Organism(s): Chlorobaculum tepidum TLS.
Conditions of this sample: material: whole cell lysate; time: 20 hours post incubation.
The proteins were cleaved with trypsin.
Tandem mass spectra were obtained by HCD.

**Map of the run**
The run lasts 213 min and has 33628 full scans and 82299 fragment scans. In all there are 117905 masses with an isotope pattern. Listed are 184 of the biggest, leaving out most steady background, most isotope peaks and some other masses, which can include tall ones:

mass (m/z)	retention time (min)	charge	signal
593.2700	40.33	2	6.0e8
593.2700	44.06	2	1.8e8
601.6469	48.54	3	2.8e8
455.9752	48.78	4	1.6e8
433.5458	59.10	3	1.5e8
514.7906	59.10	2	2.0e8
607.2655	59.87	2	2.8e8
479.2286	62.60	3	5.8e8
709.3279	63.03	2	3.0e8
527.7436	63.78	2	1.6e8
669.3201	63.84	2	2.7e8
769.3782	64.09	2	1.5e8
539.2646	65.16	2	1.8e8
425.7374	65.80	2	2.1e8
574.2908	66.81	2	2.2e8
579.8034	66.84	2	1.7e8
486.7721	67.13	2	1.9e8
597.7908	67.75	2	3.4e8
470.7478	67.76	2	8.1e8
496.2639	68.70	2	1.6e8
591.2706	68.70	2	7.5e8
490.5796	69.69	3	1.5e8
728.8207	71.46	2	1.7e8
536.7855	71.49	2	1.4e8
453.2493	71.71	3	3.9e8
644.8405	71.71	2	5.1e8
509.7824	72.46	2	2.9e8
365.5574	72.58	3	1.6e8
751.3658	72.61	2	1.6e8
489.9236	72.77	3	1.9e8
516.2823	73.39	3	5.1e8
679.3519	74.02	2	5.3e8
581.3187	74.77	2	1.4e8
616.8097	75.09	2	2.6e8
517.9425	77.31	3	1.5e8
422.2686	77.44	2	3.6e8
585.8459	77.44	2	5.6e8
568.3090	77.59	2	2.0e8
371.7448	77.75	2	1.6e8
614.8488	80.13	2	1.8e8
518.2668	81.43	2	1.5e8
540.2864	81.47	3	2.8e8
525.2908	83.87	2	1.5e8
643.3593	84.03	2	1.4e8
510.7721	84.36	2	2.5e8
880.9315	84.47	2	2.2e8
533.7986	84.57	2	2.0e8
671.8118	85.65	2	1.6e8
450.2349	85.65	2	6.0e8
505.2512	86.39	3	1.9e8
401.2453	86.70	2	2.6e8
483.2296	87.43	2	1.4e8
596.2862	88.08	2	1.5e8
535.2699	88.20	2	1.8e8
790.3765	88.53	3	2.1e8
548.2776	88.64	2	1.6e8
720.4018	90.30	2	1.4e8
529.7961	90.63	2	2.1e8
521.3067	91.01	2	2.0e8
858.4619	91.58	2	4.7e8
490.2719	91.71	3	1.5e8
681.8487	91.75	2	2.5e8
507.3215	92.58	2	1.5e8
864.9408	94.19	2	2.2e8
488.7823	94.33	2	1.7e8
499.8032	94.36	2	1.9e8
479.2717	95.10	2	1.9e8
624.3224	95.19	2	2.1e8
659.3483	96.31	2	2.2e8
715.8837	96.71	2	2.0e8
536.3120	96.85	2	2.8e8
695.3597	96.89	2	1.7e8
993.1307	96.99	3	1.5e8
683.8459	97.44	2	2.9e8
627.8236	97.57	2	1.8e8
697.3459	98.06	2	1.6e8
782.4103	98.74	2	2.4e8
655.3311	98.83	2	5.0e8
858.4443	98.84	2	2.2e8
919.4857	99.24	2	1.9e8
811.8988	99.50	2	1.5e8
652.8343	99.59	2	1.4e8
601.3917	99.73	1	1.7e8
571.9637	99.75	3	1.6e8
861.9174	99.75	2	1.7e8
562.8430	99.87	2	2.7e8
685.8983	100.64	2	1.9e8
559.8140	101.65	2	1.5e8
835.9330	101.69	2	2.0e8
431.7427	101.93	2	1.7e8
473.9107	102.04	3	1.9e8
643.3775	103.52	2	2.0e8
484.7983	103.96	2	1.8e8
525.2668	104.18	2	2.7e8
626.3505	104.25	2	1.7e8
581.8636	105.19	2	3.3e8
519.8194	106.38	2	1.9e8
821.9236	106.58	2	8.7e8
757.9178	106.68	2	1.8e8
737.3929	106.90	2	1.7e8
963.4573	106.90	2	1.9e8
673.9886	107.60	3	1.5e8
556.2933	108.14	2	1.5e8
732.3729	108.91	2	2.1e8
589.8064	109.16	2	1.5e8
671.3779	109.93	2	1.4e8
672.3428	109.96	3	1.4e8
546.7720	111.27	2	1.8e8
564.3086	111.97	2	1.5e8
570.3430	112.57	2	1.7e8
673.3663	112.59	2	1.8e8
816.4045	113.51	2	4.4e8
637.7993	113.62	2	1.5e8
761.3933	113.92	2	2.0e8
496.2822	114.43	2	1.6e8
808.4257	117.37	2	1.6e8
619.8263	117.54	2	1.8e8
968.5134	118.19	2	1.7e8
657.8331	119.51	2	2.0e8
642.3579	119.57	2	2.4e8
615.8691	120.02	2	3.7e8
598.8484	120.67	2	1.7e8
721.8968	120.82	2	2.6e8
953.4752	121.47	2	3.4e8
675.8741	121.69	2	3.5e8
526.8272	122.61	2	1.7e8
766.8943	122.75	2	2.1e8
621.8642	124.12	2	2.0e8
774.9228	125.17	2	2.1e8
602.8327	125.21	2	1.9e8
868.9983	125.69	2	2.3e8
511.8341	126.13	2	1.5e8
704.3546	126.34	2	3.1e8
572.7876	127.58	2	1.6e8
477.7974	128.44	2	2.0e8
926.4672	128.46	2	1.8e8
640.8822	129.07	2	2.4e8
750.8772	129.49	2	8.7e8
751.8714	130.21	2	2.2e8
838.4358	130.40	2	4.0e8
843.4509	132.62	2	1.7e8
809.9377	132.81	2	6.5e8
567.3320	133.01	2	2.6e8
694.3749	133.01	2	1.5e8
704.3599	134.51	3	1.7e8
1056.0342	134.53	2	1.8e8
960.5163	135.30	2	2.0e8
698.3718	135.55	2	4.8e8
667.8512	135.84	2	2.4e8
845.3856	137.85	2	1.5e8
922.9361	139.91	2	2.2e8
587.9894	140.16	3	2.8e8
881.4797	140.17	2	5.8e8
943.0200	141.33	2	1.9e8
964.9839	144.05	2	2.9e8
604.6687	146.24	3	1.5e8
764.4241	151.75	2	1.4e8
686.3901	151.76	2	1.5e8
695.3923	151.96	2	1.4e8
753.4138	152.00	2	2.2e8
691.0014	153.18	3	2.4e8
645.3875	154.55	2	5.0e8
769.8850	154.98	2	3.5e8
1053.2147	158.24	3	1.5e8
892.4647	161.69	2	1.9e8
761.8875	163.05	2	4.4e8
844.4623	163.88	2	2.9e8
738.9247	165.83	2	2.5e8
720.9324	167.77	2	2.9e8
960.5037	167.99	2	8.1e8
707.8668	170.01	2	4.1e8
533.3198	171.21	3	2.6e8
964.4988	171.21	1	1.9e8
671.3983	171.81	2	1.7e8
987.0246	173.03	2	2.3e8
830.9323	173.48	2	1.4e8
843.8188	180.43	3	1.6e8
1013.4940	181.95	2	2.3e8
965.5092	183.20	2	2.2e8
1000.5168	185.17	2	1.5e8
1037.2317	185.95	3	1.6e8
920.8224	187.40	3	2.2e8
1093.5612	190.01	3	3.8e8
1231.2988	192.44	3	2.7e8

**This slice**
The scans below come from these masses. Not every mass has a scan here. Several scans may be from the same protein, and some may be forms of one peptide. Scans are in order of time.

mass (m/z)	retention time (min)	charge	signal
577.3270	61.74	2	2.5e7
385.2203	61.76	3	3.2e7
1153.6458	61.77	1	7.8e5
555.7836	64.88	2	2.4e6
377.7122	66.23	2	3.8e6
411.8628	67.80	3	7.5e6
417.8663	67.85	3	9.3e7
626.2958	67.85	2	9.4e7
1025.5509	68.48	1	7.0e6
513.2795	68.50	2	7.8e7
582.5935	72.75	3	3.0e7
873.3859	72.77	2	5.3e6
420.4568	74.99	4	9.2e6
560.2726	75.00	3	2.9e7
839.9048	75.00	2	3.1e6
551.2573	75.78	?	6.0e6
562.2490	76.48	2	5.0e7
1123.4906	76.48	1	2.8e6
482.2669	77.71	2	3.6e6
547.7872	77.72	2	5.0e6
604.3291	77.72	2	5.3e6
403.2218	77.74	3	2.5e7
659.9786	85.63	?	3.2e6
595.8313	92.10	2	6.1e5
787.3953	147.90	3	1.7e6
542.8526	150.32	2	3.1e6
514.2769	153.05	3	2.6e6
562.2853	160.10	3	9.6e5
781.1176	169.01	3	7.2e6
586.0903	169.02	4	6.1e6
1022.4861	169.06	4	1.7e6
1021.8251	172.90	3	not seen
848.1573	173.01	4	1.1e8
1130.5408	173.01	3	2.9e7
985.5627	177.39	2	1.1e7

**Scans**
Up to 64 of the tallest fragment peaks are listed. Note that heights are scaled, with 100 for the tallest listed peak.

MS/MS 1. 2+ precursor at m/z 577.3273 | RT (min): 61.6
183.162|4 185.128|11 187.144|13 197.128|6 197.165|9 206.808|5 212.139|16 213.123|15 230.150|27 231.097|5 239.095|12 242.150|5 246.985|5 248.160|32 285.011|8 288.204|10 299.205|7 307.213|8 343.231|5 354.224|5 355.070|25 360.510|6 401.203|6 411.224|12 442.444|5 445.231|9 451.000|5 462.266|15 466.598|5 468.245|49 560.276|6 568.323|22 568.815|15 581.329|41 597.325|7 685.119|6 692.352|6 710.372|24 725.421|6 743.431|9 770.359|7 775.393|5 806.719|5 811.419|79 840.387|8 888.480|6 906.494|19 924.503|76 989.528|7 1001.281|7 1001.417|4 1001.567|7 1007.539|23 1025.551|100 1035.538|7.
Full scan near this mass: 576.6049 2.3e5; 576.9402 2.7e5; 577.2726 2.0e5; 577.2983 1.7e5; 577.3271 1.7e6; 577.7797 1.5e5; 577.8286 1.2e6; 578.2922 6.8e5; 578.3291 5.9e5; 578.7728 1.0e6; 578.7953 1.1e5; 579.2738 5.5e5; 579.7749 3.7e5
Identified fragments: 248.160 -> y2+ +TK; 411.224 -> y3+ +Y; 468.245 -> y4+ +G; 581.329 -> y5+ +I; 710.372 -> y6+ +E; 811.419 -> y7+ +T; 924.503 -> y8+ +I; 1025.551 -> y9+ +T; 230.150 -> b2+ +KT; 343.231 -> b3+ +I; 743.431 -> b7+; 906.494 -> b8+ +Y; 1007.539 -> b9+ +T; 212.139 -> b2-H2O+; 213.123 -> b2-NH3+; 725.421 -> b7-H2O+; 888.480 -> b8-H2O+; 989.528 -> b9-H2O+; 568.323 -> precursor-H2O++; 568.815 -> precursor-NH3++; 231.097 -> int. TE; 401.203 -> int. TEIG; 445.231 -> int. TITE
Top candidate: KTITEIGYTK
Match confidence: confident
Source protein: S-adenosylmethionine synthase (metK, Q8KEG7)

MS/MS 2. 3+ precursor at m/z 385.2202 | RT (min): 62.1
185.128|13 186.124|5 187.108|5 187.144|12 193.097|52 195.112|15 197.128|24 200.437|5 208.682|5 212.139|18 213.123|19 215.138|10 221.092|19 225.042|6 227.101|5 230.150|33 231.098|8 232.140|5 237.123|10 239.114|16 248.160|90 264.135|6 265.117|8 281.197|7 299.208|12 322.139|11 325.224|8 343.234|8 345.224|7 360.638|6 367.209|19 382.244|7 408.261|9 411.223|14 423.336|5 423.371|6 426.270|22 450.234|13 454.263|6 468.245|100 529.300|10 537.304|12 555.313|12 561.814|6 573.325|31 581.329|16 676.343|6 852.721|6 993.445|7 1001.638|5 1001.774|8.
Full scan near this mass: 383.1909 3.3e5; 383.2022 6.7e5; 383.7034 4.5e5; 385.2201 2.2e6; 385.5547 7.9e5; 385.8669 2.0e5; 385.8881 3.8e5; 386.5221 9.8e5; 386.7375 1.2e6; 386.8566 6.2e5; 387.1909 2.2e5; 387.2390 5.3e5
Same neutral mass as scan 1, at another charge. Recurring here: that scan's b2+, b3+, y2+, y3+, y4+ and y5+.
Identified fragments: 248.160 -> y2+ +TK; 411.223 -> y3+ +Y; 468.245 -> y4+ +G; 581.329 -> y5+ +I; 230.150 -> b2+ +KT; 343.234 -> b3+ +I; 573.325 -> b5+ +TE; 450.234 -> y4-H2O+; 212.139 -> b2-H2O+; 213.123 -> b2-NH3+; 325.224 -> b3-H2O+; 426.270 -> b4-H2O+; 555.313 -> b5-H2O+; 187.144 -> int. TI-CO; 193.097 -> int. GY-CO; 197.128 -> int. TI-H2O; 215.138 -> int. TI; 221.092 -> int. GY; 231.098 -> int. TE; 237.123 -> int. YT-CO; 265.117 -> int. YT; 322.139 -> int. GYT
Top candidate: KTITEIGYTK
Match confidence: confident
Source protein: S-adenosylmethionine synthase (metK, Q8KEG7)

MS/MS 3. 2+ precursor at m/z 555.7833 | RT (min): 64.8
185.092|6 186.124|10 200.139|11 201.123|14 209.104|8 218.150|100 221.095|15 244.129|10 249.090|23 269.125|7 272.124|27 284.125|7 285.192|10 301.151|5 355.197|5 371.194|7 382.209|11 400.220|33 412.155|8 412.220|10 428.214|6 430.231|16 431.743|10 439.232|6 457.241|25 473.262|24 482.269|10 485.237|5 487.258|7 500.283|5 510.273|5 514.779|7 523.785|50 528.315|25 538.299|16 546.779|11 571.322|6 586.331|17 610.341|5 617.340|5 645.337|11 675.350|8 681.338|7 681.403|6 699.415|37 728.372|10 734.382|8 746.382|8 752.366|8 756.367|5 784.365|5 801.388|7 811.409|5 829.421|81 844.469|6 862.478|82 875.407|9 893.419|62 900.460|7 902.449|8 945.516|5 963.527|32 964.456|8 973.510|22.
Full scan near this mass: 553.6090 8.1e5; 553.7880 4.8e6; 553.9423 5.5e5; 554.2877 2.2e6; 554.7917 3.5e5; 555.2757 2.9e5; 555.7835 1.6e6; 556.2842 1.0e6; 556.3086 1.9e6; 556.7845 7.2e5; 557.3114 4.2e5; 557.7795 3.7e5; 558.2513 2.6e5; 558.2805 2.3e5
Identified fragments: 218.150 -> y2+ +AK; 430.231 -> y4+ +PD; 586.331 -> y5+ +R; 699.415 -> y6+ +L; 862.478 -> y7+ +Y; 431.743 -> y7++; 963.527 -> y8+ +T; 482.269 -> y8++; 249.090 -> b2+ +M[Oxidation]T; 412.155 -> b3+ +Y; 681.338 -> b5+ +LR; 893.419 -> b7+ +PD; 964.456 -> b8+ +A; 200.139 -> y2-H2O+; 201.123 -> y2-NH3+; 412.220 -> y4-H2O+; 681.403 -> y6-H2O+; 844.469 -> y7-H2O+; 945.516 -> y8-H2O+; 473.262 -> y8-H2O++; 185.092 -> b2-CH4SO+; 617.340 -> b5-CH4SO+; 829.421 -> b7-CH4SO+; 875.407 -> b7-H2O+; 900.460 -> b8-CH4SO+; 221.095 -> a2+; 523.785 -> precursor-CH4SO++; 546.779 -> precursor-H2O++; 284.125 -> int. PDA
Top candidate: M[Oxidation]TYLRPDAK
Match confidence: confident
Source protein: S-adenosylmethionine synthase (metK, Q8KEG7)

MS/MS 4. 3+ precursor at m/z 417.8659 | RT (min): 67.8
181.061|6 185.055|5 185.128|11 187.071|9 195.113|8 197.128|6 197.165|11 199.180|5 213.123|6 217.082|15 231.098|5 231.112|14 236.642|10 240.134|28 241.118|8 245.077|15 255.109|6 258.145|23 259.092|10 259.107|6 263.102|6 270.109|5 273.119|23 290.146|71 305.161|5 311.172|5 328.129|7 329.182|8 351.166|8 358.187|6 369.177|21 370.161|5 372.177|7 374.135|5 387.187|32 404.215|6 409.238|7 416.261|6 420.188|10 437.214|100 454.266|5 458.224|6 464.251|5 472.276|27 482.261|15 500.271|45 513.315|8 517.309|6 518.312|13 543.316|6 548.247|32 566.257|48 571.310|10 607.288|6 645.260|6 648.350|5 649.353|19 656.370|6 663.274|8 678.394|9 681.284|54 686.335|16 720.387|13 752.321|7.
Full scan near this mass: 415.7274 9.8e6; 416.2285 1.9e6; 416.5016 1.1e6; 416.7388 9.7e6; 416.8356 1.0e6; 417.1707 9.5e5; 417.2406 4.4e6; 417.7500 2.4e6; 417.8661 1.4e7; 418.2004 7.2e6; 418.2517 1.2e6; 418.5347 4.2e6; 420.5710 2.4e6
Identified fragments: 290.146 -> y2+ +DR; 437.214 -> y3+ +F; 566.257 -> y4+ +E; 681.284 -> y5+ +D; 752.321 -> y6+ +A; 258.145 -> b2+ +KE; 387.187 -> b3+ +E; 500.271 -> b4+ +I; 571.310 -> b5+ +A; 686.335 -> b6+ +D; 273.119 -> y2-NH3+; 420.188 -> y3-NH3+; 548.247 -> y4-H2O+; 663.274 -> y5-H2O+; 240.134 -> b2-H2O+; 241.118 -> b2-NH3+; 369.177 -> b3-H2O+; 370.161 -> b3-NH3+; 482.261 -> b4-H2O+; 472.276 -> a4+; 543.316 -> a5+; 185.128 -> int. IA; 187.071 -> int. AD; 217.082 -> int. DE-CO; 231.098 -> int. EE-CO; 245.077 -> int. DE; 259.092 -> int. EE; 263.102 -> int. FD; 372.177 -> int. EEI
Top candidate: KEEIADEFDR
Match confidence: confident
Source protein: S-adenosylmethionine synthase (metK, Q8KEG7)

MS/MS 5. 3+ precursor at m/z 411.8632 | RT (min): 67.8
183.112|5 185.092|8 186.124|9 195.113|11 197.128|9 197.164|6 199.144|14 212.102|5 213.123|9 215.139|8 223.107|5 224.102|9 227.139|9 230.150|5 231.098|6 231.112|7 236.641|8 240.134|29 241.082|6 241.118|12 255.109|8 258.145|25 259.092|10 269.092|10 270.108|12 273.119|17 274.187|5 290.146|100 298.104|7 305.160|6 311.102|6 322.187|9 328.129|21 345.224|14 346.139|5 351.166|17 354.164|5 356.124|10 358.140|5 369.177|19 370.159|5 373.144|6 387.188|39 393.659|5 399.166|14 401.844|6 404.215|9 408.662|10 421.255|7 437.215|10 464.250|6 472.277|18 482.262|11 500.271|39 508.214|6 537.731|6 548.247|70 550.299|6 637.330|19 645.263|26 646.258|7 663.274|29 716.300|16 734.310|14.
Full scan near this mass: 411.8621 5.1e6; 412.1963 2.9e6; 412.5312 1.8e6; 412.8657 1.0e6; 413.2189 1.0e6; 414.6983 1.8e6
Against scan 4, the neutral mass is about 18.01 Da lighter. Recurring here: that scan's b2+, b3+, b4+, y2+ and y3+. Shifted by that mass: scan 4's y4+ to 548.247, y5+ to 663.274, y6+ to 734.310.
Identified fragments: 290.146 -> y2+ +DR; 437.215 -> y3+ +F; 548.247 -> y4+ +E[Dehydrated]; 663.274 -> y5+ +D; 734.310 -> y6+ +A; 258.145 -> b2+ +KE; 387.188 -> b3+ +E; 500.271 -> b4+ +I; 273.119 -> y2-NH3+; 645.263 -> y5-H2O+; 716.300 -> y6-H2O+; 240.134 -> b2-H2O+; 241.118 -> b2-NH3+; 369.177 -> b3-H2O+; 370.159 -> b3-NH3+; 185.092 -> b3-H2O++; 482.262 -> b4-H2O+; 230.150 -> a2+; 472.277 -> a4+; 231.098 -> int. EE-CO; 241.082 -> int. EE-H2O; 259.092 -> int. EE; 298.104 -> int. ADE[Dehydrated]
Top candidate: KEEIADE[Dehydrated]FDR
Match confidence: likely
Competing matches: KEEIAD[Dehydrated]EFDR (unlikely)
Positional isomers that this scan does not fully resolve.
Source protein: S-adenosylmethionine synthase (metK, Q8KEG7)

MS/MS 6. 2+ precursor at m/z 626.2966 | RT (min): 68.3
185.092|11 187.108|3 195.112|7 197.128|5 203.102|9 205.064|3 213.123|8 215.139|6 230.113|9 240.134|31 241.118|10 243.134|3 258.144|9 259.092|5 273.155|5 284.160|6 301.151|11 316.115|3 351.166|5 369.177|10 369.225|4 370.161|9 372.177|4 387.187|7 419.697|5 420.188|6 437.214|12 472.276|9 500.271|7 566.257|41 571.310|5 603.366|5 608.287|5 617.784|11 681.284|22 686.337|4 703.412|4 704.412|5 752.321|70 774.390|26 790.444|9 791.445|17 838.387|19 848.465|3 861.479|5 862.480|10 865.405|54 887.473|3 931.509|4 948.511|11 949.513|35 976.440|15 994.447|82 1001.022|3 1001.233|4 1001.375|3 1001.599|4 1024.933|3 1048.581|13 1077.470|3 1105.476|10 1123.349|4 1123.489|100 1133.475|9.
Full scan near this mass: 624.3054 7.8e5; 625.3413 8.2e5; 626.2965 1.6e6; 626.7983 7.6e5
The same neutral mass as scan 4, at another charge. The peaks in common include that scan's b3+, b4+, b5+, b6+, y3+, y4+, y5+ and y6+.
Identified fragments: 437.214 -> y3+ +FDR; 566.257 -> y4+ +E; 681.284 -> y5+ +D; 752.321 -> y6+ +A; 865.405 -> y7+ +I; 994.447 -> y8+ +E; 1123.489 -> y9+ +E; 258.144 -> b2+ +KE; 387.187 -> b3+ +E; 500.271 -> b4+ +I; 571.310 -> b5+ +A; 686.337 -> b6+ +D; 1077.470 -> b9+ +EFD; 420.188 -> y3-NH3+; 976.440 -> y8-H2O+; 1105.476 -> y9-H2O+; 240.134 -> b2-H2O+; 241.118 -> b2-NH3+; 369.177 -> b3-H2O+; 370.161 -> b3-NH3+; 472.276 -> a4+; 617.784 -> precursor-NH3++; 215.139 -> int. EI-CO; 243.134 -> int. EI; 259.092 -> int. EE; 316.115 -> int. ADE; 372.177 -> int. EEI
Top candidate: KEEIADEFDR
Match confidence: confident
Source protein: S-adenosylmethionine synthase (metK, Q8KEG7)
Probable second peptide in the scan: TTVSASTATAIAR, charge 2, m/z 625.34; its peaks: 203.102 -> b2+; 703.412 -> y7+; 790.444 -> y8+; 861.479 -> y9+; 948.511 -> y10+

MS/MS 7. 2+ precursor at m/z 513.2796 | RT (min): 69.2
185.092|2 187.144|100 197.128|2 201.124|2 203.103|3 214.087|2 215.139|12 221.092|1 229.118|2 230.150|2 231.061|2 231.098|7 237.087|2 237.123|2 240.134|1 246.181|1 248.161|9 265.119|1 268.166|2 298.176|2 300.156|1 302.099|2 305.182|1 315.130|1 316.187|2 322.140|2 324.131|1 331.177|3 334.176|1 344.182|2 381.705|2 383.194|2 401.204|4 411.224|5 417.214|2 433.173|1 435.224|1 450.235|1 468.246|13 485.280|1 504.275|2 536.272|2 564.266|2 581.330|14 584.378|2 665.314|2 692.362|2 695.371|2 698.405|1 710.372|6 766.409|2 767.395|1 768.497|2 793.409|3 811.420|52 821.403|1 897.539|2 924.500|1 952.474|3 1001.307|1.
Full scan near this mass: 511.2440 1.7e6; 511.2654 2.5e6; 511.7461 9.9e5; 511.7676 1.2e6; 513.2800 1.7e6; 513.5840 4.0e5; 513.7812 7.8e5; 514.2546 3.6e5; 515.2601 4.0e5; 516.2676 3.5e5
Relative to scan 2, the neutral mass is about 128.09 Da lighter. The peaks in common include scan 2's y2+, y3+, y4+ and y5+. Shifted by that mass: that scan's b3+ to 215.139 (b2+ here).
Identified fragments: 248.161 -> y2+ +TK; 411.224 -> y3+ +Y; 468.246 -> y4+ +G; 581.330 -> y5+ +I; 710.372 -> y6+ +E; 811.420 -> y7+ +T; 924.500 -> y8+ +I; 215.139 -> b2+ +TI; 316.187 -> b3+ +T; 230.150 -> y2-H2O+; 450.235 -> y4-H2O+; 692.362 -> y6-H2O+; 793.409 -> y7-H2O+; 197.128 -> b2-H2O+; 298.176 -> b3-H2O+; 187.144 -> a2+; 504.275 -> precursor-H2O++; 203.103 -> int. TE-CO; 221.092 -> int. GY; 231.098 -> int. TE; 237.123 -> int. YT-CO; 265.119 -> int. YT; 300.156 -> int. EIG; 322.140 -> int. GYT; 334.176 -> int. IGY; 344.182 -> int. ITE; 401.204 -> int. TEIG; 435.224 -> int. IGYT
Top candidate: TITEIGYTK
Match confidence: confident
Source protein: S-adenosylmethionine synthase (metK, Q8KEG7)
Probable second peptide in the scan: TIDDAAGEAFDKTGK, charge 3, m/z 513.58; its peaks: 305.182 -> y3+; 695.371 -> y6+; 766.409 -> y7+; 952.474 -> y9+

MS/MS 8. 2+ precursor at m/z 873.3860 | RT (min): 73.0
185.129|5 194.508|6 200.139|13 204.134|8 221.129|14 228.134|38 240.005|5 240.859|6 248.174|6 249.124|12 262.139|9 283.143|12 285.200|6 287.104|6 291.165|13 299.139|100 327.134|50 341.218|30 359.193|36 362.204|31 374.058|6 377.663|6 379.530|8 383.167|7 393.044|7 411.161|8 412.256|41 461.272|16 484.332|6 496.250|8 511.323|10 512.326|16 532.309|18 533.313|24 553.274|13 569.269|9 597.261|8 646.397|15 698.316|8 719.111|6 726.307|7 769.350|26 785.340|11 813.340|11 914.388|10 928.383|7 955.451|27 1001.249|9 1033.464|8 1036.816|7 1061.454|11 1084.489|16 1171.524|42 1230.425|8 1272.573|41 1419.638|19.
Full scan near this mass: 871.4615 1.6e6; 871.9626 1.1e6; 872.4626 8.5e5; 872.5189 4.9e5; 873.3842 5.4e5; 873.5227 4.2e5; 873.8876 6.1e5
Identified fragments: 262.139 -> y2+ +DK; 359.193 -> y3+ +P; 496.250 -> y4+ +H; 553.274 -> y5+ +G; 769.350 -> y7+ +SE; 955.451 -> y9+ +SV; 1084.489 -> y10+ +E; 1171.524 -> y11+ +S; 1272.573 -> y12+ +T; 1419.638 -> y13+ +F; 327.134 -> b2+ +YY; 299.139 -> a2+; 221.129 -> int. FT-CO; 249.124 -> int. FT; 411.161 -> int. SEGH
Top candidate: YYFTSESVSEGHPDK
Match confidence: confident
Source protein: S-adenosylmethionine synthase (metK, Q8KEG7)

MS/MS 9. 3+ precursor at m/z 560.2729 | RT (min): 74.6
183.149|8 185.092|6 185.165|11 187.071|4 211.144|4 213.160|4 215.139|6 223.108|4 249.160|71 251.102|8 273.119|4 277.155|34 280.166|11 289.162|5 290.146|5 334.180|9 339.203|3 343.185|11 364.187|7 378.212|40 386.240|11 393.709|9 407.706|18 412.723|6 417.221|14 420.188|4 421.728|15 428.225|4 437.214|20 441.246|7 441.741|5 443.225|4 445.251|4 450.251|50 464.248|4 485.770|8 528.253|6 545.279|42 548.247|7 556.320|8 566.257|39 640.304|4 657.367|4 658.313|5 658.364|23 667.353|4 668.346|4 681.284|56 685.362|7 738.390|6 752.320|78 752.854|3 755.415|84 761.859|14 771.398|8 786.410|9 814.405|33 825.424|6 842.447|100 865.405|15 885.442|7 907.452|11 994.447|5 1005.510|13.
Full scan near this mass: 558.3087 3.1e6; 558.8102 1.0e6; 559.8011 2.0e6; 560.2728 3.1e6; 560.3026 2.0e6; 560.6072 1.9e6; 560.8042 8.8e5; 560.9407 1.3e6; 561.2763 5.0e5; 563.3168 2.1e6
Relative to scan 6, this peptide measures about 427.22 Da heavier. The peaks in common include that scan's y3+, y4+, y5+, y6+, y7+ and y8+. Moved by the same mass: that scan's b2+ to 685.362 (b6+ here), b3+ to 814.405 (b7+ here).
Identified fragments: 290.146 -> y2+ +DR; 437.214 -> y3+ +F; 566.257 -> y4+ +E; 681.284 -> y5+ +D; 752.320 -> y6+ +A; 865.405 -> y7+ +I; 994.447 -> y8+ +E; 761.859 -> y12++; 428.225 -> b4+; 556.320 -> b5+ +K; 685.362 -> b6+ +E; 343.185 -> b6++; 814.405 -> b7+ +E; 407.706 -> b7++; 464.248 -> b8++ +I; 752.854 -> b13++; 273.119 -> y2-NH3+; 420.188 -> y3-NH3+; 548.247 -> y4-H2O+; 667.353 -> b6-H2O+; 334.180 -> b6-H2O++; 657.367 -> a6+; 786.410 -> a7+
Top candidate: GVDRKEEIADEFDR
Match confidence: confident
Source protein: S-adenosylmethionine synthase (metK, Q8KEG7)
Probable second peptide in the scan: LYSPLQQNR, charge 2, m/z 559.80; its peaks: 277.155 -> b2+; 289.162 -> y2+; 364.187 -> b3+; 417.221 -> y3+; 545.279 -> y4+; 658.364 -> y5+; 755.415 -> y6+; 842.447 -> y7+; 1005.510 -> y8+

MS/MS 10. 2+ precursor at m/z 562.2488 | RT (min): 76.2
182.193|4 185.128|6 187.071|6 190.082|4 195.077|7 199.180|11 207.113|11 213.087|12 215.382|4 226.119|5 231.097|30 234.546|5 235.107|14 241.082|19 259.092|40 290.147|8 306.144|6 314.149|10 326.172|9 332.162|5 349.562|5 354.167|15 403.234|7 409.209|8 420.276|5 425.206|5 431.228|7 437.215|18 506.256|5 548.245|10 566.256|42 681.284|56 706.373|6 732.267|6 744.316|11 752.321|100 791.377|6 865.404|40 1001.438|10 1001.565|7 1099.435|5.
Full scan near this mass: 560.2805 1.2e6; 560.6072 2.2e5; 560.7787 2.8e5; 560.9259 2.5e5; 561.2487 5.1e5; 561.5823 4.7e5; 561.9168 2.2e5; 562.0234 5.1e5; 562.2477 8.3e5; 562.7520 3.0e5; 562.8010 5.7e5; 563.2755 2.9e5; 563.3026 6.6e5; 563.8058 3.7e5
Against scan 4, the neutral mass is about 128.09 Da lighter. Shared peaks include that scan's y2+, y3+, y4+, y5+ and y6+. Shifted by that mass: that scan's b3+ to 259.092 (b2+ here).
Identified fragments: 290.147 -> y2+ +DR; 437.215 -> y3+ +F; 566.256 -> y4+ +E; 681.284 -> y5+ +D; 752.321 -> y6+ +A; 865.404 -> y7+ +I; 259.092 -> b2+ +EE; 548.245 -> y4-H2O+; 241.082 -> b2-H2O+; 354.167 -> b3-H2O+; 425.206 -> b4-H2O+; 231.097 -> a2+; 185.128 -> int. IA; 187.071 -> int. AD
Top candidate: EEIADEFDR
Match confidence: confident
Source protein: S-adenosylmethionine synthase (metK, Q8KEG7)

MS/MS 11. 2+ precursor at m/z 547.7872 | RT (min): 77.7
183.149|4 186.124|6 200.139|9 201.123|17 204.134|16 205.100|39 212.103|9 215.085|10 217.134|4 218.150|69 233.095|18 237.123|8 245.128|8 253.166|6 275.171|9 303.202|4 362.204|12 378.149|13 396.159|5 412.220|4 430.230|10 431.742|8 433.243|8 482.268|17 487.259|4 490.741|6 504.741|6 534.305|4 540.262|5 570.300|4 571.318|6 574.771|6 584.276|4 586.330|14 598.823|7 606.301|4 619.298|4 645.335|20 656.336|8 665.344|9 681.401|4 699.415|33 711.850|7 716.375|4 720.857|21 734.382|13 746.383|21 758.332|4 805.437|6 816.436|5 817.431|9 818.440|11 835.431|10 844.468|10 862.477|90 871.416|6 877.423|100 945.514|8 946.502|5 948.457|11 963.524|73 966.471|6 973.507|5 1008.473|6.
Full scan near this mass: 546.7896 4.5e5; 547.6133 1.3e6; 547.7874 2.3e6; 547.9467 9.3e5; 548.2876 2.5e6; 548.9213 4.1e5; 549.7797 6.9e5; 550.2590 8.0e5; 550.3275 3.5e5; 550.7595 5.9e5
Compared with scan 3, the neutral mass is about 15.99 Da lighter. Shared peaks include scan 3's y2+, y4+, y5+, y6+, y7+, y7++, y8+ and y8++. Shifted by that mass: scan 3's b2+ to 233.095, b3+ to 396.159, b5+ to 665.344, b7+ to 877.423, b8+ to 948.457.
Identified fragments: 218.150 -> y2+ +AK; 430.230 -> y4+ +PD; 586.330 -> y5+ +R; 699.415 -> y6+ +L; 862.477 -> y7+ +Y; 431.742 -> y7++; 963.524 -> y8+ +T; 482.268 -> y8++; 233.095 -> b2+ +MT; 396.159 -> b3+ +Y; 665.344 -> b5+ +LR; 877.423 -> b7+ +PD; 948.457 -> b8+ +A; 200.139 -> y2-H2O+; 201.123 -> y2-NH3+; 412.220 -> y4-H2O+; 681.401 -> y6-H2O+; 844.468 -> y7-H2O+; 945.514 -> y8-H2O+; 946.502 -> y8-NH3+; 215.085 -> b2-H2O+; 378.149 -> b3-H2O+; 205.100 -> a2+; 534.305 -> int. TYLR
Top candidate: MTYLRPDAK
Match confidence: confident
Source protein: S-adenosylmethionine synthase (metK, Q8KEG7)

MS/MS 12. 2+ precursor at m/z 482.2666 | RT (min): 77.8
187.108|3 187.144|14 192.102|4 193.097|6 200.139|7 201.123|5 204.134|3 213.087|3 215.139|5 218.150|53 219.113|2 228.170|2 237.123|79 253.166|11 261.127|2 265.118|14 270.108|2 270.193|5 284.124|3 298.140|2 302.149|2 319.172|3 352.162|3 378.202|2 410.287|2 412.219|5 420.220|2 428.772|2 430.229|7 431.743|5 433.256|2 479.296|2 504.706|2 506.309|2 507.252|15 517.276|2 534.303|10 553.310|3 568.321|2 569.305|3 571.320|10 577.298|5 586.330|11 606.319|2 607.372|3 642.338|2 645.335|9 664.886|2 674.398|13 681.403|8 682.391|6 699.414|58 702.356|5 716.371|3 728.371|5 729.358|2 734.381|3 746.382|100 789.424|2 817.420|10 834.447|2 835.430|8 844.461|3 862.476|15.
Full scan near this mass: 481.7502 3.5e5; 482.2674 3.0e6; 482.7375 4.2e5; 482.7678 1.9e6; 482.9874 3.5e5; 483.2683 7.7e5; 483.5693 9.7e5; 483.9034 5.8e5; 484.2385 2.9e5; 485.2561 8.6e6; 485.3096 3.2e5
Relative to scan 11, this peptide measures about 131.04 Da lighter. The two peak together, so the shorter may have broken off the longer in the ion source. Recurring here: scan 11's y2+, y4+, y5+, y6+, y7+ and y7++. Moved by the same mass: that scan's b3+ to 265.118 (b2+ here), b5+ to 534.303 (b4+ here), b7+ to 746.382 (b6+ here), b8+ to 817.420 (b7+ here).
Identified fragments: 218.150 -> y2+ +AK; 430.229 -> y4+ +PD; 586.330 -> y5+ +R; 699.414 -> y6+ +L; 862.476 -> y7+ +Y; 431.743 -> y7++; 265.118 -> b2+ +TY; 378.202 -> b3+ +L; 534.303 -> b4+ +R; 746.382 -> b6+ +PD; 817.420 -> b7+ +A; 200.139 -> y2-H2O+; 201.123 -> y2-NH3+; 412.219 -> y4-H2O+; 568.321 -> y5-H2O+; 569.305 -> y5-NH3+; 681.403 -> y6-H2O+; 682.391 -> y6-NH3+; 844.461 -> y7-H2O+; 517.276 -> b4-NH3+; 728.371 -> b6-H2O+; 729.358 -> b6-NH3+; 237.123 -> a2+; 506.309 -> a4+; 789.424 -> a7+; 213.087 -> int. PD; 270.193 -> int. LR; 284.124 -> int. PDA; 433.256 -> int. YLR
Top candidate: TYLRPDAK
Match confidence: confident
Source protein: S-adenosylmethionine synthase (metK, Q8KEG7)

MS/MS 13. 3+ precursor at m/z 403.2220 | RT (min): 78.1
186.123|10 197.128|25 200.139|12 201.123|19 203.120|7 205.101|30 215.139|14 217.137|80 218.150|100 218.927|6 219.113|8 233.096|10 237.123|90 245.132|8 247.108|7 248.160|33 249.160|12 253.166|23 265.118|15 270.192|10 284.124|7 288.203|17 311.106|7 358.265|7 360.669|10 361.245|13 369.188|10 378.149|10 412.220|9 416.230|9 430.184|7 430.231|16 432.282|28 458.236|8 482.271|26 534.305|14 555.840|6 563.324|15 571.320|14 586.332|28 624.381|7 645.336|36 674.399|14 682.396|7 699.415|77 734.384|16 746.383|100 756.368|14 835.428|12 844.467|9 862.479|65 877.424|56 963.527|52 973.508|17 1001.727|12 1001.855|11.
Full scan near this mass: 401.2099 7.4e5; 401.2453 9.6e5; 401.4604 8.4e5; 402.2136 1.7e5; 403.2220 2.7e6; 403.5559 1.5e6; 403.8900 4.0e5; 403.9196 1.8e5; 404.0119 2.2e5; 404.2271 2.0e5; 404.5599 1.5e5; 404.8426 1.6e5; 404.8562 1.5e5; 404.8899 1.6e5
Against scan 11, this peptide measures about 113.08 Da heavier. The two peak together, so the shorter may have broken off the longer in the ion source. Shared peaks include that scan's y2+, y4+, y5+, y6+, y7+, y8+ and y8++.
Identified fragments: 218.150 -> y2+ +AK; 430.231 -> y4+ +PD; 586.332 -> y5+ +R; 699.415 -> y6+ +L; 862.479 -> y7+ +Y; 963.527 -> y8+ +T; 482.271 -> y8++; 245.132 -> b2+ +IM; 200.139 -> y2-H2O+; 201.123 -> y2-NH3+; 412.220 -> y4-H2O+; 844.467 -> y7-H2O+; 217.137 -> a2+; 284.124 -> int. PDA; 369.188 -> int. RPD; 534.305 -> int. TYLR
Top candidate: IMTYLRPDAK
Match confidence: confident
Source protein: S-adenosylmethionine synthase (metK, Q8KEG7)

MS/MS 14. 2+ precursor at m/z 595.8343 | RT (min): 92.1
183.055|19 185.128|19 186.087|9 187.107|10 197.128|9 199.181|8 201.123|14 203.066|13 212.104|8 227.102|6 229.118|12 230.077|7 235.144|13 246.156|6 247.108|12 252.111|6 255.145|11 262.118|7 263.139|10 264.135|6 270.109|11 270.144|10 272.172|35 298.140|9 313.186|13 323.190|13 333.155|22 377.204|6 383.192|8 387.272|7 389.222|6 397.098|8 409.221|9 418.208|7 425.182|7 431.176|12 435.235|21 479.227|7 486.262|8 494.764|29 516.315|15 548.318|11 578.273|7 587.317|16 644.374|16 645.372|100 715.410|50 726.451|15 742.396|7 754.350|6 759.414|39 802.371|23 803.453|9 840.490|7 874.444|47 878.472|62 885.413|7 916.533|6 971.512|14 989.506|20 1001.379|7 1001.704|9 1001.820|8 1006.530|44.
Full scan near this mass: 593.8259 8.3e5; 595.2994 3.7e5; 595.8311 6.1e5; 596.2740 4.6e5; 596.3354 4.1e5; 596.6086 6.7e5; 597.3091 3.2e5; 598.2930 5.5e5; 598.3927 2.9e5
Identified fragments: 387.272 -> y3+ +LVR; 516.315 -> y4+ +E; 644.374 -> y5+ +Q; 715.410 -> y6+ +A; 878.472 -> y7+ +Y; 1006.530 -> y8+ +Q; 185.128 -> b2+ +AI; 313.186 -> b3+ +Q; 989.506 -> y8-NH3+; 494.764 -> y8-H2O++; 587.317 -> precursor-NH3++
Top candidate: AIQYAQELVR
Match confidence: probable
Source protein: S-adenosylmethionine synthase (metK, Q8KEG7)

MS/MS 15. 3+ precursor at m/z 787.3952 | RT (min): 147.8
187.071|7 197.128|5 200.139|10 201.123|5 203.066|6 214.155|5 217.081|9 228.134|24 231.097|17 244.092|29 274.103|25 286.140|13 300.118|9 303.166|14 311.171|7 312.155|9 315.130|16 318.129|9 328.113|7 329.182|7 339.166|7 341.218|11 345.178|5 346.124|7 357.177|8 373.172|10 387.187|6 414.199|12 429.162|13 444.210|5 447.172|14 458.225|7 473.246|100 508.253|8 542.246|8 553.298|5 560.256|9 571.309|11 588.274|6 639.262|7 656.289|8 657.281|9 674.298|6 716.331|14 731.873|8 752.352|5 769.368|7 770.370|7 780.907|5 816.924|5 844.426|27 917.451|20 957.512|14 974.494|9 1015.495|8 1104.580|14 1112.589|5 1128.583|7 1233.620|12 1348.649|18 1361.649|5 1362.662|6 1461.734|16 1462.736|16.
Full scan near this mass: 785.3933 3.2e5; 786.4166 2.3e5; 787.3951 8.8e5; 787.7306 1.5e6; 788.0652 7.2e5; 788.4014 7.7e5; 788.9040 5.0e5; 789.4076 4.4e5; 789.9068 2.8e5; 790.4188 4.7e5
Identified fragments: 473.246 -> y4+; 588.274 -> y5+ +D; 716.331 -> y6+ +Q; 844.426 -> y7+ +K; 957.512 -> y8+ +I; 1104.580 -> y9+ +F; 1233.620 -> y10+ +E; 1348.649 -> y11+ +D; 1461.734 -> y12+ +L; 780.907 -> y13++ +V; 917.451 -> y16++ +SDA; 286.140 -> b3+ +VAD; 414.199 -> b4+ +Q; 274.103 -> int. SDA; 311.171 -> int. QIS-H2O; 315.130 -> int. ADQ; 329.182 -> int. QIS; 357.177 -> int. DQI; 373.172 -> int. SDAV; 387.187 -> int. ISDA; 444.210 -> int. DQIS; 1462.736 -> y12+ iso1
Top candidate: VADQISDAVLDEFIKQDPNSR
Match confidence: confident
Source protein: S-adenosylmethionine synthase (metK, Q8KEG7)

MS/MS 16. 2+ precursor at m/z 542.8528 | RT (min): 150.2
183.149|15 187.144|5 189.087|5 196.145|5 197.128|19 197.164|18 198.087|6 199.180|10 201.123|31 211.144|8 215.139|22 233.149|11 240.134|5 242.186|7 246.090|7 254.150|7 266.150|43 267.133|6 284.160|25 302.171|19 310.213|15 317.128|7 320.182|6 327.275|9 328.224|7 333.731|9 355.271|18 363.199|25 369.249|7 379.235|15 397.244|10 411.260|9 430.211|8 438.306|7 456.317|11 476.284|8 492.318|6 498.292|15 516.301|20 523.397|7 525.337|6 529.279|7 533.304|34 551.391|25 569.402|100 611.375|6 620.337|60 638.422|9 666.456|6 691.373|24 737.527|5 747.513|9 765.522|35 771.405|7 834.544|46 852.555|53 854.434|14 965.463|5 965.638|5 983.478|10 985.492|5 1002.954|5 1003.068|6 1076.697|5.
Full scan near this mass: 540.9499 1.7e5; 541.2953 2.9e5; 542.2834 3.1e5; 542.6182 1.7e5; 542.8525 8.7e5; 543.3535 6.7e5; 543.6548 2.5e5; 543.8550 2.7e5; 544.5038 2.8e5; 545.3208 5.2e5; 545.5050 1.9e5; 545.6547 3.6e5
Identified fragments: 233.149 -> y2+ +LT; 320.182 -> y3+ +S; 516.301 -> y5+ +PV; 242.186 -> b2+ +KI; 355.271 -> b3+ +I; 456.317 -> b4+ +T; 569.402 -> b5+ +L; 666.456 -> b6+ +P; 333.731 -> b6++; 765.522 -> b7+ +V; 852.555 -> b8+ +S; 965.638 -> b9+ +L; 215.139 -> y2-H2O+; 302.171 -> y3-H2O+; 498.292 -> y5-H2O+; 611.375 -> y6-H2O+; 438.306 -> b4-H2O+; 551.391 -> b5-H2O+; 747.513 -> b7-H2O+; 834.544 -> b8-H2O+; 327.275 -> a3+; 737.527 -> a7+; 183.149 -> int. LP-CO; 197.128 -> int. PV; 201.123 -> int. SL; 211.144 -> int. LP; 266.150 -> int. PVS-H2O; 284.160 -> int. PVS; 310.213 -> int. LPV; 328.224 -> int. IIT; 397.244 -> int. LPVS; 411.260 -> int. TLPV
Top candidate: KIITLPVSLT
Match confidence: confident
Source protein: Putative arsenical pump-driving ATPase (CT1945, Q46366)

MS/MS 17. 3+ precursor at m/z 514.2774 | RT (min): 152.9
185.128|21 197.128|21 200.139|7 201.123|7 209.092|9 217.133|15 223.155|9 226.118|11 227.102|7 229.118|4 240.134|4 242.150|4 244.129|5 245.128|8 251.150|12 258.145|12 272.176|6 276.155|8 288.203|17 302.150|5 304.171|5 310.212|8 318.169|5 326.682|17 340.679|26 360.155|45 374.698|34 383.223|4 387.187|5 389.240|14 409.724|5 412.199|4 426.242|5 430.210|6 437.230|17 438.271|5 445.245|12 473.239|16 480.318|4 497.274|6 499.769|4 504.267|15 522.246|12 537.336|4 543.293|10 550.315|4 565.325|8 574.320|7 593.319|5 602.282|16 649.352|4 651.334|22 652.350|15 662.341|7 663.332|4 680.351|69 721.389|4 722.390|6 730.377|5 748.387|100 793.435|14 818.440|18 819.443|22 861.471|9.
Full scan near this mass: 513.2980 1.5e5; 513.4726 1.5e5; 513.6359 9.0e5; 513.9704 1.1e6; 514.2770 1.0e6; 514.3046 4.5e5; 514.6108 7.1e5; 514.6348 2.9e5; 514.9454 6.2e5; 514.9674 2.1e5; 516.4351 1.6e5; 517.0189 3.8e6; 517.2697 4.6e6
Identified fragments: 276.155 -> y2+ +EK; 389.240 -> y3+ +L; 504.267 -> y4+ +D; 651.334 -> y5+ +F; 748.387 -> y6+ +P; 374.698 -> y6++; 861.471 -> y7+ +I; 499.769 -> y8++ +H; 649.352 -> y10++ +WL; 244.129 -> b2+ +DK; 430.210 -> b3+ +W; 543.293 -> b4+ +L; 680.351 -> b5+ +H; 340.679 -> b5++; 793.435 -> b6+ +I; 258.145 -> y2-H2O+; 730.377 -> y6-H2O+; 226.118 -> b2-H2O+; 227.102 -> b2-NH3+; 412.199 -> b3-H2O+; 662.341 -> b5-H2O+; 437.230 -> b7-NH3++; 201.123 -> int. DL-CO; 217.133 -> int. PF-CO; 223.155 -> int. LH-CO; 229.118 -> int. DL; 245.128 -> int. PF; 251.150 -> int. LH; 360.155 -> int. PFD; 473.239 -> int. IPFD; 550.315 -> int. WLHI; 565.325 -> int. KWLH; 602.282 -> int. PFDLE
Top candidate: DKWLHIPFDLEK
Match confidence: confident
Source protein: Putative arsenical pump-driving ATPase (CT1945, Q46366)

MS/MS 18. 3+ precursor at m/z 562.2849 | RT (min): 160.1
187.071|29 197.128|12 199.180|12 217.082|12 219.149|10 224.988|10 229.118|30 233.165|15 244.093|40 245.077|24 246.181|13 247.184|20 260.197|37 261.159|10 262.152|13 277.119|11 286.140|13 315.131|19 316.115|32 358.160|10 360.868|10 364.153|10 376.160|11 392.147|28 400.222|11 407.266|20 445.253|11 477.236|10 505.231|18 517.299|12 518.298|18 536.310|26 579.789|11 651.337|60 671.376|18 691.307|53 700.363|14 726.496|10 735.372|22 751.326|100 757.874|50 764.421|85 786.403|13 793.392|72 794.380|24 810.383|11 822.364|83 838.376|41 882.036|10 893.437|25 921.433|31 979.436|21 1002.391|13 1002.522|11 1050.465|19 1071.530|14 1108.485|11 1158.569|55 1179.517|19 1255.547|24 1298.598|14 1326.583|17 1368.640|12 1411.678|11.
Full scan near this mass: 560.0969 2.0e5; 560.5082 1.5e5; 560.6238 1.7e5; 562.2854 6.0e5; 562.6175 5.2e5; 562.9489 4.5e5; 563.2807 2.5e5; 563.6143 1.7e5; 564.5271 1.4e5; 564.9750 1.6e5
Identified fragments: 260.197 -> y2+ +IK; 407.266 -> y3+ +F; 536.310 -> y4+ +E; 651.337 -> y5+ +D; 764.421 -> y6+ +L; 1071.530 -> y9+ +D[Cation:Na]AV; 1158.569 -> y10+ +S; 579.789 -> y10++; 700.363 -> y12++ +QI; 757.874 -> y13++ +D; 793.392 -> y14++ +A; 286.140 -> b3+ +VAD; 751.326 -> b7+; 822.364 -> b8+ +A; 921.433 -> b9+ +V; 518.298 -> y4-H2O+; 893.437 -> a9+; 187.071 -> int. AD; 217.082 -> int. DE-CO; 229.118 -> int. LD; 233.165 -> int. FI-CO; 244.093 -> int. DQ; 245.077 -> int. DE; 261.159 -> int. FI; 277.119 -> int. EF; 315.131 -> int. ADQ; 358.160 -> int. LDE; 392.147 -> int. DEF; 505.231 -> int. LDEF
Top candidate: VADQISDAVLDEFIK and a sodium ion in place of a proton (+21.982 Da), position not fixed by the fragments
Match confidence: probable
Source protein: S-adenosylmethionine synthase (metK, Q8KEG7)

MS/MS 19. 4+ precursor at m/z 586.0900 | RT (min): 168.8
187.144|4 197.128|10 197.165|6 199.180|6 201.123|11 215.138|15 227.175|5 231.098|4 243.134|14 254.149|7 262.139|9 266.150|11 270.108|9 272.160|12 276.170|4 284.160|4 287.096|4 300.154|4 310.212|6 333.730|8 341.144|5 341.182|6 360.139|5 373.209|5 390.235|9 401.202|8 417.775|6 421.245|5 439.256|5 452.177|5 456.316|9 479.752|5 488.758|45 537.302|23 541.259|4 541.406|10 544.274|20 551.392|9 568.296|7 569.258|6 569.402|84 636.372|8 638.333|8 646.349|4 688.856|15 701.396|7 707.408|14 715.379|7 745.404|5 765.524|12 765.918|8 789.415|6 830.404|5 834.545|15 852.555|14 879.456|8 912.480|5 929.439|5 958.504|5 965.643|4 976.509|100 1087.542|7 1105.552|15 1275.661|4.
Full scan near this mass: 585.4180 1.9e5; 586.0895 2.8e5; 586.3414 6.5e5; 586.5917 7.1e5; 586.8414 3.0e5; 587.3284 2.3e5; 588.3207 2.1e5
Relative to scan 16, this peptide measures about 1256.64 Da heavier. The peaks in common include scan 16's b4+, b5+, b6++, b7+, b8+ and b9+.
Identified fragments: 262.139 -> y2+ +DK; 390.235 -> y3+ +K; 537.302 -> y4+ +F; 636.372 -> y5+ +V; 707.408 -> y6+ +A; 879.456 -> y8+ +GD; 976.509 -> y9+ +P; 488.758 -> y9++; 1105.552 -> y10+ +E; 1275.661 -> y12+ +GL; 638.333 -> y12++; 688.856 -> y13++ +T; 745.404 -> y14++ +L; 456.316 -> b4+; 569.402 -> b5+ +L; 333.730 -> b6++ +P; 765.524 -> b7+ +V; 852.555 -> b8+ +S; 965.643 -> b9+ +L; 373.209 -> y3-NH3+; 958.504 -> y9-H2O+; 479.752 -> y9-H2O++; 1087.542 -> y10-H2O+; 544.274 -> y10-H2O++; 551.392 -> b5-H2O+; 834.545 -> b8-H2O+; 417.775 -> b8-H2O++; 541.406 -> a5+; 187.144 -> int. IT-CO; 197.128 -> int. PV; 199.180 -> int. II-CO; 201.123 -> int. SL; 215.138 -> int. IT; 227.175 -> int. II; 243.134 -> int. LE; 254.149 -> int. LTG-H2O; 266.150 -> int. PVS-H2O; 270.108 -> int. PGD; 272.160 -> int. LTG; 276.170 -> int. FK; 284.160 -> int. PVS; 300.154 -> int. GLE; 310.212 -> int. LPV; 341.144 -> int. PGDA; 401.202 -> int. TGLE
Top candidate: KIITLPVSLTGLEPGDAVFKDK
Match confidence: confident
Source protein: Putative arsenical pump-driving ATPase (CT1945, Q46366)

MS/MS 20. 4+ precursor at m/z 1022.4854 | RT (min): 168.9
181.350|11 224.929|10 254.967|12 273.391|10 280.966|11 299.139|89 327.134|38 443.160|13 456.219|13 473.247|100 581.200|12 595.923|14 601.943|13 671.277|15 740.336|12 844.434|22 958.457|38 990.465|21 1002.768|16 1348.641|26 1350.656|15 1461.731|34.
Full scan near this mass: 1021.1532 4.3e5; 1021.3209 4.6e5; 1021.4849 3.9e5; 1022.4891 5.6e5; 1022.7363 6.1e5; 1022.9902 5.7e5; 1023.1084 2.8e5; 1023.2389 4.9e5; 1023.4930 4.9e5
Relative to scan 15, this peptide measures about 1726.75 Da heavier. Recurring here: scan 15's y4+, y7+, y11+ and y12+.
Identified fragments: 473.247 -> y4+; 844.434 -> y7+ +KQD; 1348.641 -> y11+; 1461.731 -> y12+ +L; 1350.656 -> y24++; 327.134 -> b2+ +YY; 456.219 -> y4-NH3+; 299.139 -> a2+
Top candidate: YYFTSESVSEGHPDKVADQISDAVLDEFIKQDPNSR
Match confidence: possible
Source protein: S-adenosylmethionine synthase (metK, Q8KEG7), if the peptide is right

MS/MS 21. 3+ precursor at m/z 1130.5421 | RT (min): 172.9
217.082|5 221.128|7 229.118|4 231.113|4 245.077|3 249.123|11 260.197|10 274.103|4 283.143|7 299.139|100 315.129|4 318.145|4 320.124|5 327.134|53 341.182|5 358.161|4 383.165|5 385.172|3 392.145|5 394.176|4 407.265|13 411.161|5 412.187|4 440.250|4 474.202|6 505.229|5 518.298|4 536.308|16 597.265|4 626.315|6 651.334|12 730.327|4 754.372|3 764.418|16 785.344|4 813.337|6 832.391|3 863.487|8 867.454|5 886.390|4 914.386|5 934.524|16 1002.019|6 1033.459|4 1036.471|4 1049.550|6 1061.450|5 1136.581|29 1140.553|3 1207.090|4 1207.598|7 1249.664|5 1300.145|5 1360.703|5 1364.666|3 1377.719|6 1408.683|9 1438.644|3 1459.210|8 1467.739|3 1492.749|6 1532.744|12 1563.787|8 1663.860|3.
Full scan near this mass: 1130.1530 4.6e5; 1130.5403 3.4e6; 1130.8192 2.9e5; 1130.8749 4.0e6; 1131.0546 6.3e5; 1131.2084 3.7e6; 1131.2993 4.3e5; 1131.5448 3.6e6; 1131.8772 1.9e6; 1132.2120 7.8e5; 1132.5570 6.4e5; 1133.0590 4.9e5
Compared with scan 18, the neutral mass is about 1704.77 Da heavier. Recurring here: scan 18's y2+, y3+, y4+, y5+ and y6+.
Identified fragments: 260.197 -> y2+ +IK; 407.265 -> y3+ +F; 536.308 -> y4+ +E; 651.334 -> y5+ +D; 764.418 -> y6+ +L; 863.487 -> y7+ +V; 934.524 -> y8+ +A; 1049.550 -> y9+ +D; 1136.581 -> y10+ +S; 1249.664 -> y11+ +I; 1377.719 -> y12+ +Q; 1492.749 -> y13+ +D; 1563.787 -> y14+ +A; 1002.019 -> y18++; 1207.090 -> y22++; 1300.145 -> y24++ +SV; 1364.666 -> y25++ +E; 327.134 -> b2+ +YY; 474.202 -> b3+ +F; 518.298 -> y4-H2O+; 1360.703 -> y12-NH3+; 299.139 -> a2+; 217.082 -> int. SE; 221.128 -> int. FT-CO; 229.118 -> int. LD; 231.113 -> int. FT-H2O; 245.077 -> int. DE; 249.123 -> int. FT; 274.103 -> int. SEG; 315.129 -> int. ADQ; 341.182 -> int. PDK; 358.161 -> int. LDE; 392.145 -> int. DEF; 394.176 -> int. YFT-H2O; 411.161 -> int. SEGH; 412.187 -> int. YFT; 440.250 -> int. PDKV; 505.229 -> int. LDEF; 626.315 -> int. PDKVAD; 1207.598 -> y22++ iso1
Top candidate: YYFTSESVSEGHPDKVADQISDAVLDEFIK
Match confidence: confident
Source protein: S-adenosylmethionine synthase (metK, Q8KEG7)

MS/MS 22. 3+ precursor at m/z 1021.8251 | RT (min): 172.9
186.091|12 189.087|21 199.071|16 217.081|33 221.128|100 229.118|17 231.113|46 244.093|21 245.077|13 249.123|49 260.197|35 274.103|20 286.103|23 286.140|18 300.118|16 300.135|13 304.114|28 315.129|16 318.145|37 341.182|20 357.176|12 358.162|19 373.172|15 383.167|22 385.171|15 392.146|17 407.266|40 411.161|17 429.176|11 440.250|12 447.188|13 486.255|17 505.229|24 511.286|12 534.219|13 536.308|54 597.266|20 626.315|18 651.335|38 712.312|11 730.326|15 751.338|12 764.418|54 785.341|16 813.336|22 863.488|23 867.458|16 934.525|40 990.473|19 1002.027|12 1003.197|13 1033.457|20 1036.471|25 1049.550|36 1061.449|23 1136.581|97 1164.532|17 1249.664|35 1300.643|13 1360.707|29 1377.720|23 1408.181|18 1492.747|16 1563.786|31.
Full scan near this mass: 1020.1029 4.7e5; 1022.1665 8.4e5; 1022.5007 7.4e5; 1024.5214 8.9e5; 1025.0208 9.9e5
Compared with scan 21, this peptide measures about 326.15 Da lighter. The peaks in common include that scan's y8+, y9+, y10+, y11+, y12+, y13+, y14+ and y18++.
Identified fragments: 260.197 -> y2+ +IK; 407.266 -> y3+ +F; 536.308 -> y4+ +E; 651.335 -> y5+ +D; 764.418 -> y6+ +L; 863.488 -> y7+ +V; 934.525 -> y8+ +A; 1049.550 -> y9+ +D; 1136.581 -> y10+ +S; 1249.664 -> y11+ +I; 1377.720 -> y12+ +Q; 1492.747 -> y13+ +D; 1563.786 -> y14+ +A; 1002.027 -> y18++; 1408.181 -> y26++; 249.123 -> b2+ +FT; 1061.449 -> b10+; 1360.707 -> y12-NH3+; 231.113 -> b2-H2O+; 318.145 -> b3-H2O+; 447.188 -> b4-H2O+; 534.219 -> b5-H2O+; 221.128 -> a2+; 1033.457 -> a10+; 189.087 -> int. TS; 199.071 -> int. SE-H2O; 217.081 -> int. SE; 229.118 -> int. LD; 244.093 -> int. DQ; 245.077 -> int. DE; 274.103 -> int. SEG; 286.103 -> int. SES-H2O; 286.140 -> int. VAD; 304.114 -> int. SES; 315.129 -> int. ADQ; 341.182 -> int. PDK; 357.176 -> int. DQI; 358.162 -> int. LDE; 373.172 -> int. VSEG; 392.146 -> int. DEF; 411.161 -> int. SEGH; 440.250 -> int. PDKV; 505.229 -> int. LDEF; 511.286 -> int. PDKVA; 626.315 -> int. PDKVAD
Top candidate: FTSESVSEGHPDKVADQISDAVLDEFIK
Match confidence: probable
Source protein: S-adenosylmethionine synthase (metK, Q8KEG7)

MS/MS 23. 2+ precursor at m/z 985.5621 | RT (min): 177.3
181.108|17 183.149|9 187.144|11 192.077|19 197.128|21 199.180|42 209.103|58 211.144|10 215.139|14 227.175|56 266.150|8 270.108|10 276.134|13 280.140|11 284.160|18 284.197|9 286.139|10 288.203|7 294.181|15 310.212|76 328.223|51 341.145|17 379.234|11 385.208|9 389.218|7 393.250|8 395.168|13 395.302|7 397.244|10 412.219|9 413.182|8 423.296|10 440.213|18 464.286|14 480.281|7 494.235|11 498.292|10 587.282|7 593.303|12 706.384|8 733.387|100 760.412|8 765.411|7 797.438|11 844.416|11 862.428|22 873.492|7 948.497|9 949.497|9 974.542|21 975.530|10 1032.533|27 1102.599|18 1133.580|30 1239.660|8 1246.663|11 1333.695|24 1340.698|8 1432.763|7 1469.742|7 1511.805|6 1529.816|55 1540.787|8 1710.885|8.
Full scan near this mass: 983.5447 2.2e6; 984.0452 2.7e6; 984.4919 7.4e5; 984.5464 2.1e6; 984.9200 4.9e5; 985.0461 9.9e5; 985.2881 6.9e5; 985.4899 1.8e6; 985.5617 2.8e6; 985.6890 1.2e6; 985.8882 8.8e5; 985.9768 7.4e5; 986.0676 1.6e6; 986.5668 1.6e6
Identified fragments: 294.181 -> y2+ +FK; 393.250 -> y3+ +V; 464.286 -> y4+ +A; 733.387 -> y7+ +PGD; 862.428 -> y8+ +E; 1032.533 -> y10+ +GL; 1133.580 -> y11+ +T; 1246.663 -> y12+ +L; 1333.695 -> y13+ +S; 1432.763 -> y14+ +V; 1529.816 -> y15+ +P; 765.411 -> y15++; 227.175 -> b2+ +II; 328.223 -> b3+ +T; 844.416 -> y8-H2O+; 1511.805 -> y15-H2O+; 310.212 -> b3-H2O+; 423.296 -> b4-H2O+; 199.180 -> a2+; 183.149 -> int. LP-CO; 187.144 -> int. IT-CO; 197.128 -> int. PV; 211.144 -> int. LP; 215.139 -> int. IT; 266.150 -> int. PVS-H2O; 270.108 -> int. PGD; 284.160 -> int. PVS; 286.139 -> int. DAV; 341.145 -> int. PGDA; 397.244 -> int. LPVS; 440.213 -> int. PGDAV; 498.292 -> int. PVSLT; 587.282 -> int. PGDAVF
Top candidate: IITLPVSLTGLEPGDAVFK
Match confidence: confident
Source protein: Putative arsenical pump-driving ATPase (CT1945, Q46366)

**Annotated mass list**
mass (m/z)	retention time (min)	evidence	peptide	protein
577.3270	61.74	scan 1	KTITEIGYTK	metK
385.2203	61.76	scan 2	KTITEIGYTK	metK
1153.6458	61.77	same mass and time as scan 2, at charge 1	KTITEIGYTK	metK
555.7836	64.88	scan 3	M[Oxidation]TYLRPDAK	metK
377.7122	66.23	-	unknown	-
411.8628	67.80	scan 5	KEEIADE[Dehydrated]FDR (site uncertain)	metK
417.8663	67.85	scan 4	KEEIADEFDR	metK
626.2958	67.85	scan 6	KEEIADEFDR	metK
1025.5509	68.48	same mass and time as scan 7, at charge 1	TITEIGYTK	metK
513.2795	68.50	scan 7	TITEIGYTK	metK
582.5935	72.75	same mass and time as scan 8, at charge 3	YYFTSESVSEGHPDK	metK
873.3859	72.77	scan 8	YYFTSESVSEGHPDK	metK
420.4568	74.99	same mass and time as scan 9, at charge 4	GVDRKEEIADEFDR	metK
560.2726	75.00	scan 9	GVDRKEEIADEFDR	metK
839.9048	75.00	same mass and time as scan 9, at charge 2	GVDRKEEIADEFDR	metK
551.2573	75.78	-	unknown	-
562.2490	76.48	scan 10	EEIADEFDR	metK
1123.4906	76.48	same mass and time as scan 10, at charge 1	EEIADEFDR	metK
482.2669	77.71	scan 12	TYLRPDAK	metK
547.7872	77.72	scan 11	MTYLRPDAK	metK
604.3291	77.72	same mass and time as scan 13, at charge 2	IMTYLRPDAK	metK
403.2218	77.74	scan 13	IMTYLRPDAK	metK
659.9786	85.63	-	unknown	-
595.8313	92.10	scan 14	AIQYAQELVR	metK
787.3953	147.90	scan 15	VADQISDAVLDEFIKQDPNSR	metK
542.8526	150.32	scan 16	KIITLPVSLT	CT1945
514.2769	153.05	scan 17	DKWLHIPFDLEK	CT1945
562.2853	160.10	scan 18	VADQISDAVLDEFIK + a sodium ion in place of a proton (+21.982 Da) (site open)	metK
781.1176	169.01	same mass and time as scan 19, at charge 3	KIITLPVSLTGLEPGDAVFKDK	CT1945
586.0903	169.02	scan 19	KIITLPVSLTGLEPGDAVFKDK	CT1945
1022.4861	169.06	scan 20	YYFTSESVSEGHPDKVADQISDAVLDEFIKQDPNSR (uncertain)	metK, if the peptide is right
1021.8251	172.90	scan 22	FTSESVSEGHPDKVADQISDAVLDEFIK	metK
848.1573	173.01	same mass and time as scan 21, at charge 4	YYFTSESVSEGHPDKVADQISDAVLDEFIK	metK
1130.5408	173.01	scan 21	YYFTSESVSEGHPDKVADQISDAVLDEFIK	metK
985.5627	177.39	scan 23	IITLPVSLTGLEPGDAVFK	CT1945

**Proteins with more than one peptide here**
- Scans 1, 2, 3, 4, 5, 6, 7, 8, 9, 10, 11, 12, 13, 14, 15, 18, 21 and 22: 14 peptides of S-adenosylmethionine synthase (metK, Q8KEG7). These scans cover residues 6-41, 73-82, 108-121, 145-154 and 165-174 of its 404 residues. Scan 20 may belong here too.
- Scans 16, 17, 19 and 23: 4 peptides of Putative arsenical pump-driving ATPase (CT1945, Q46366). These scans cover residues 361-392 of its 405 residues.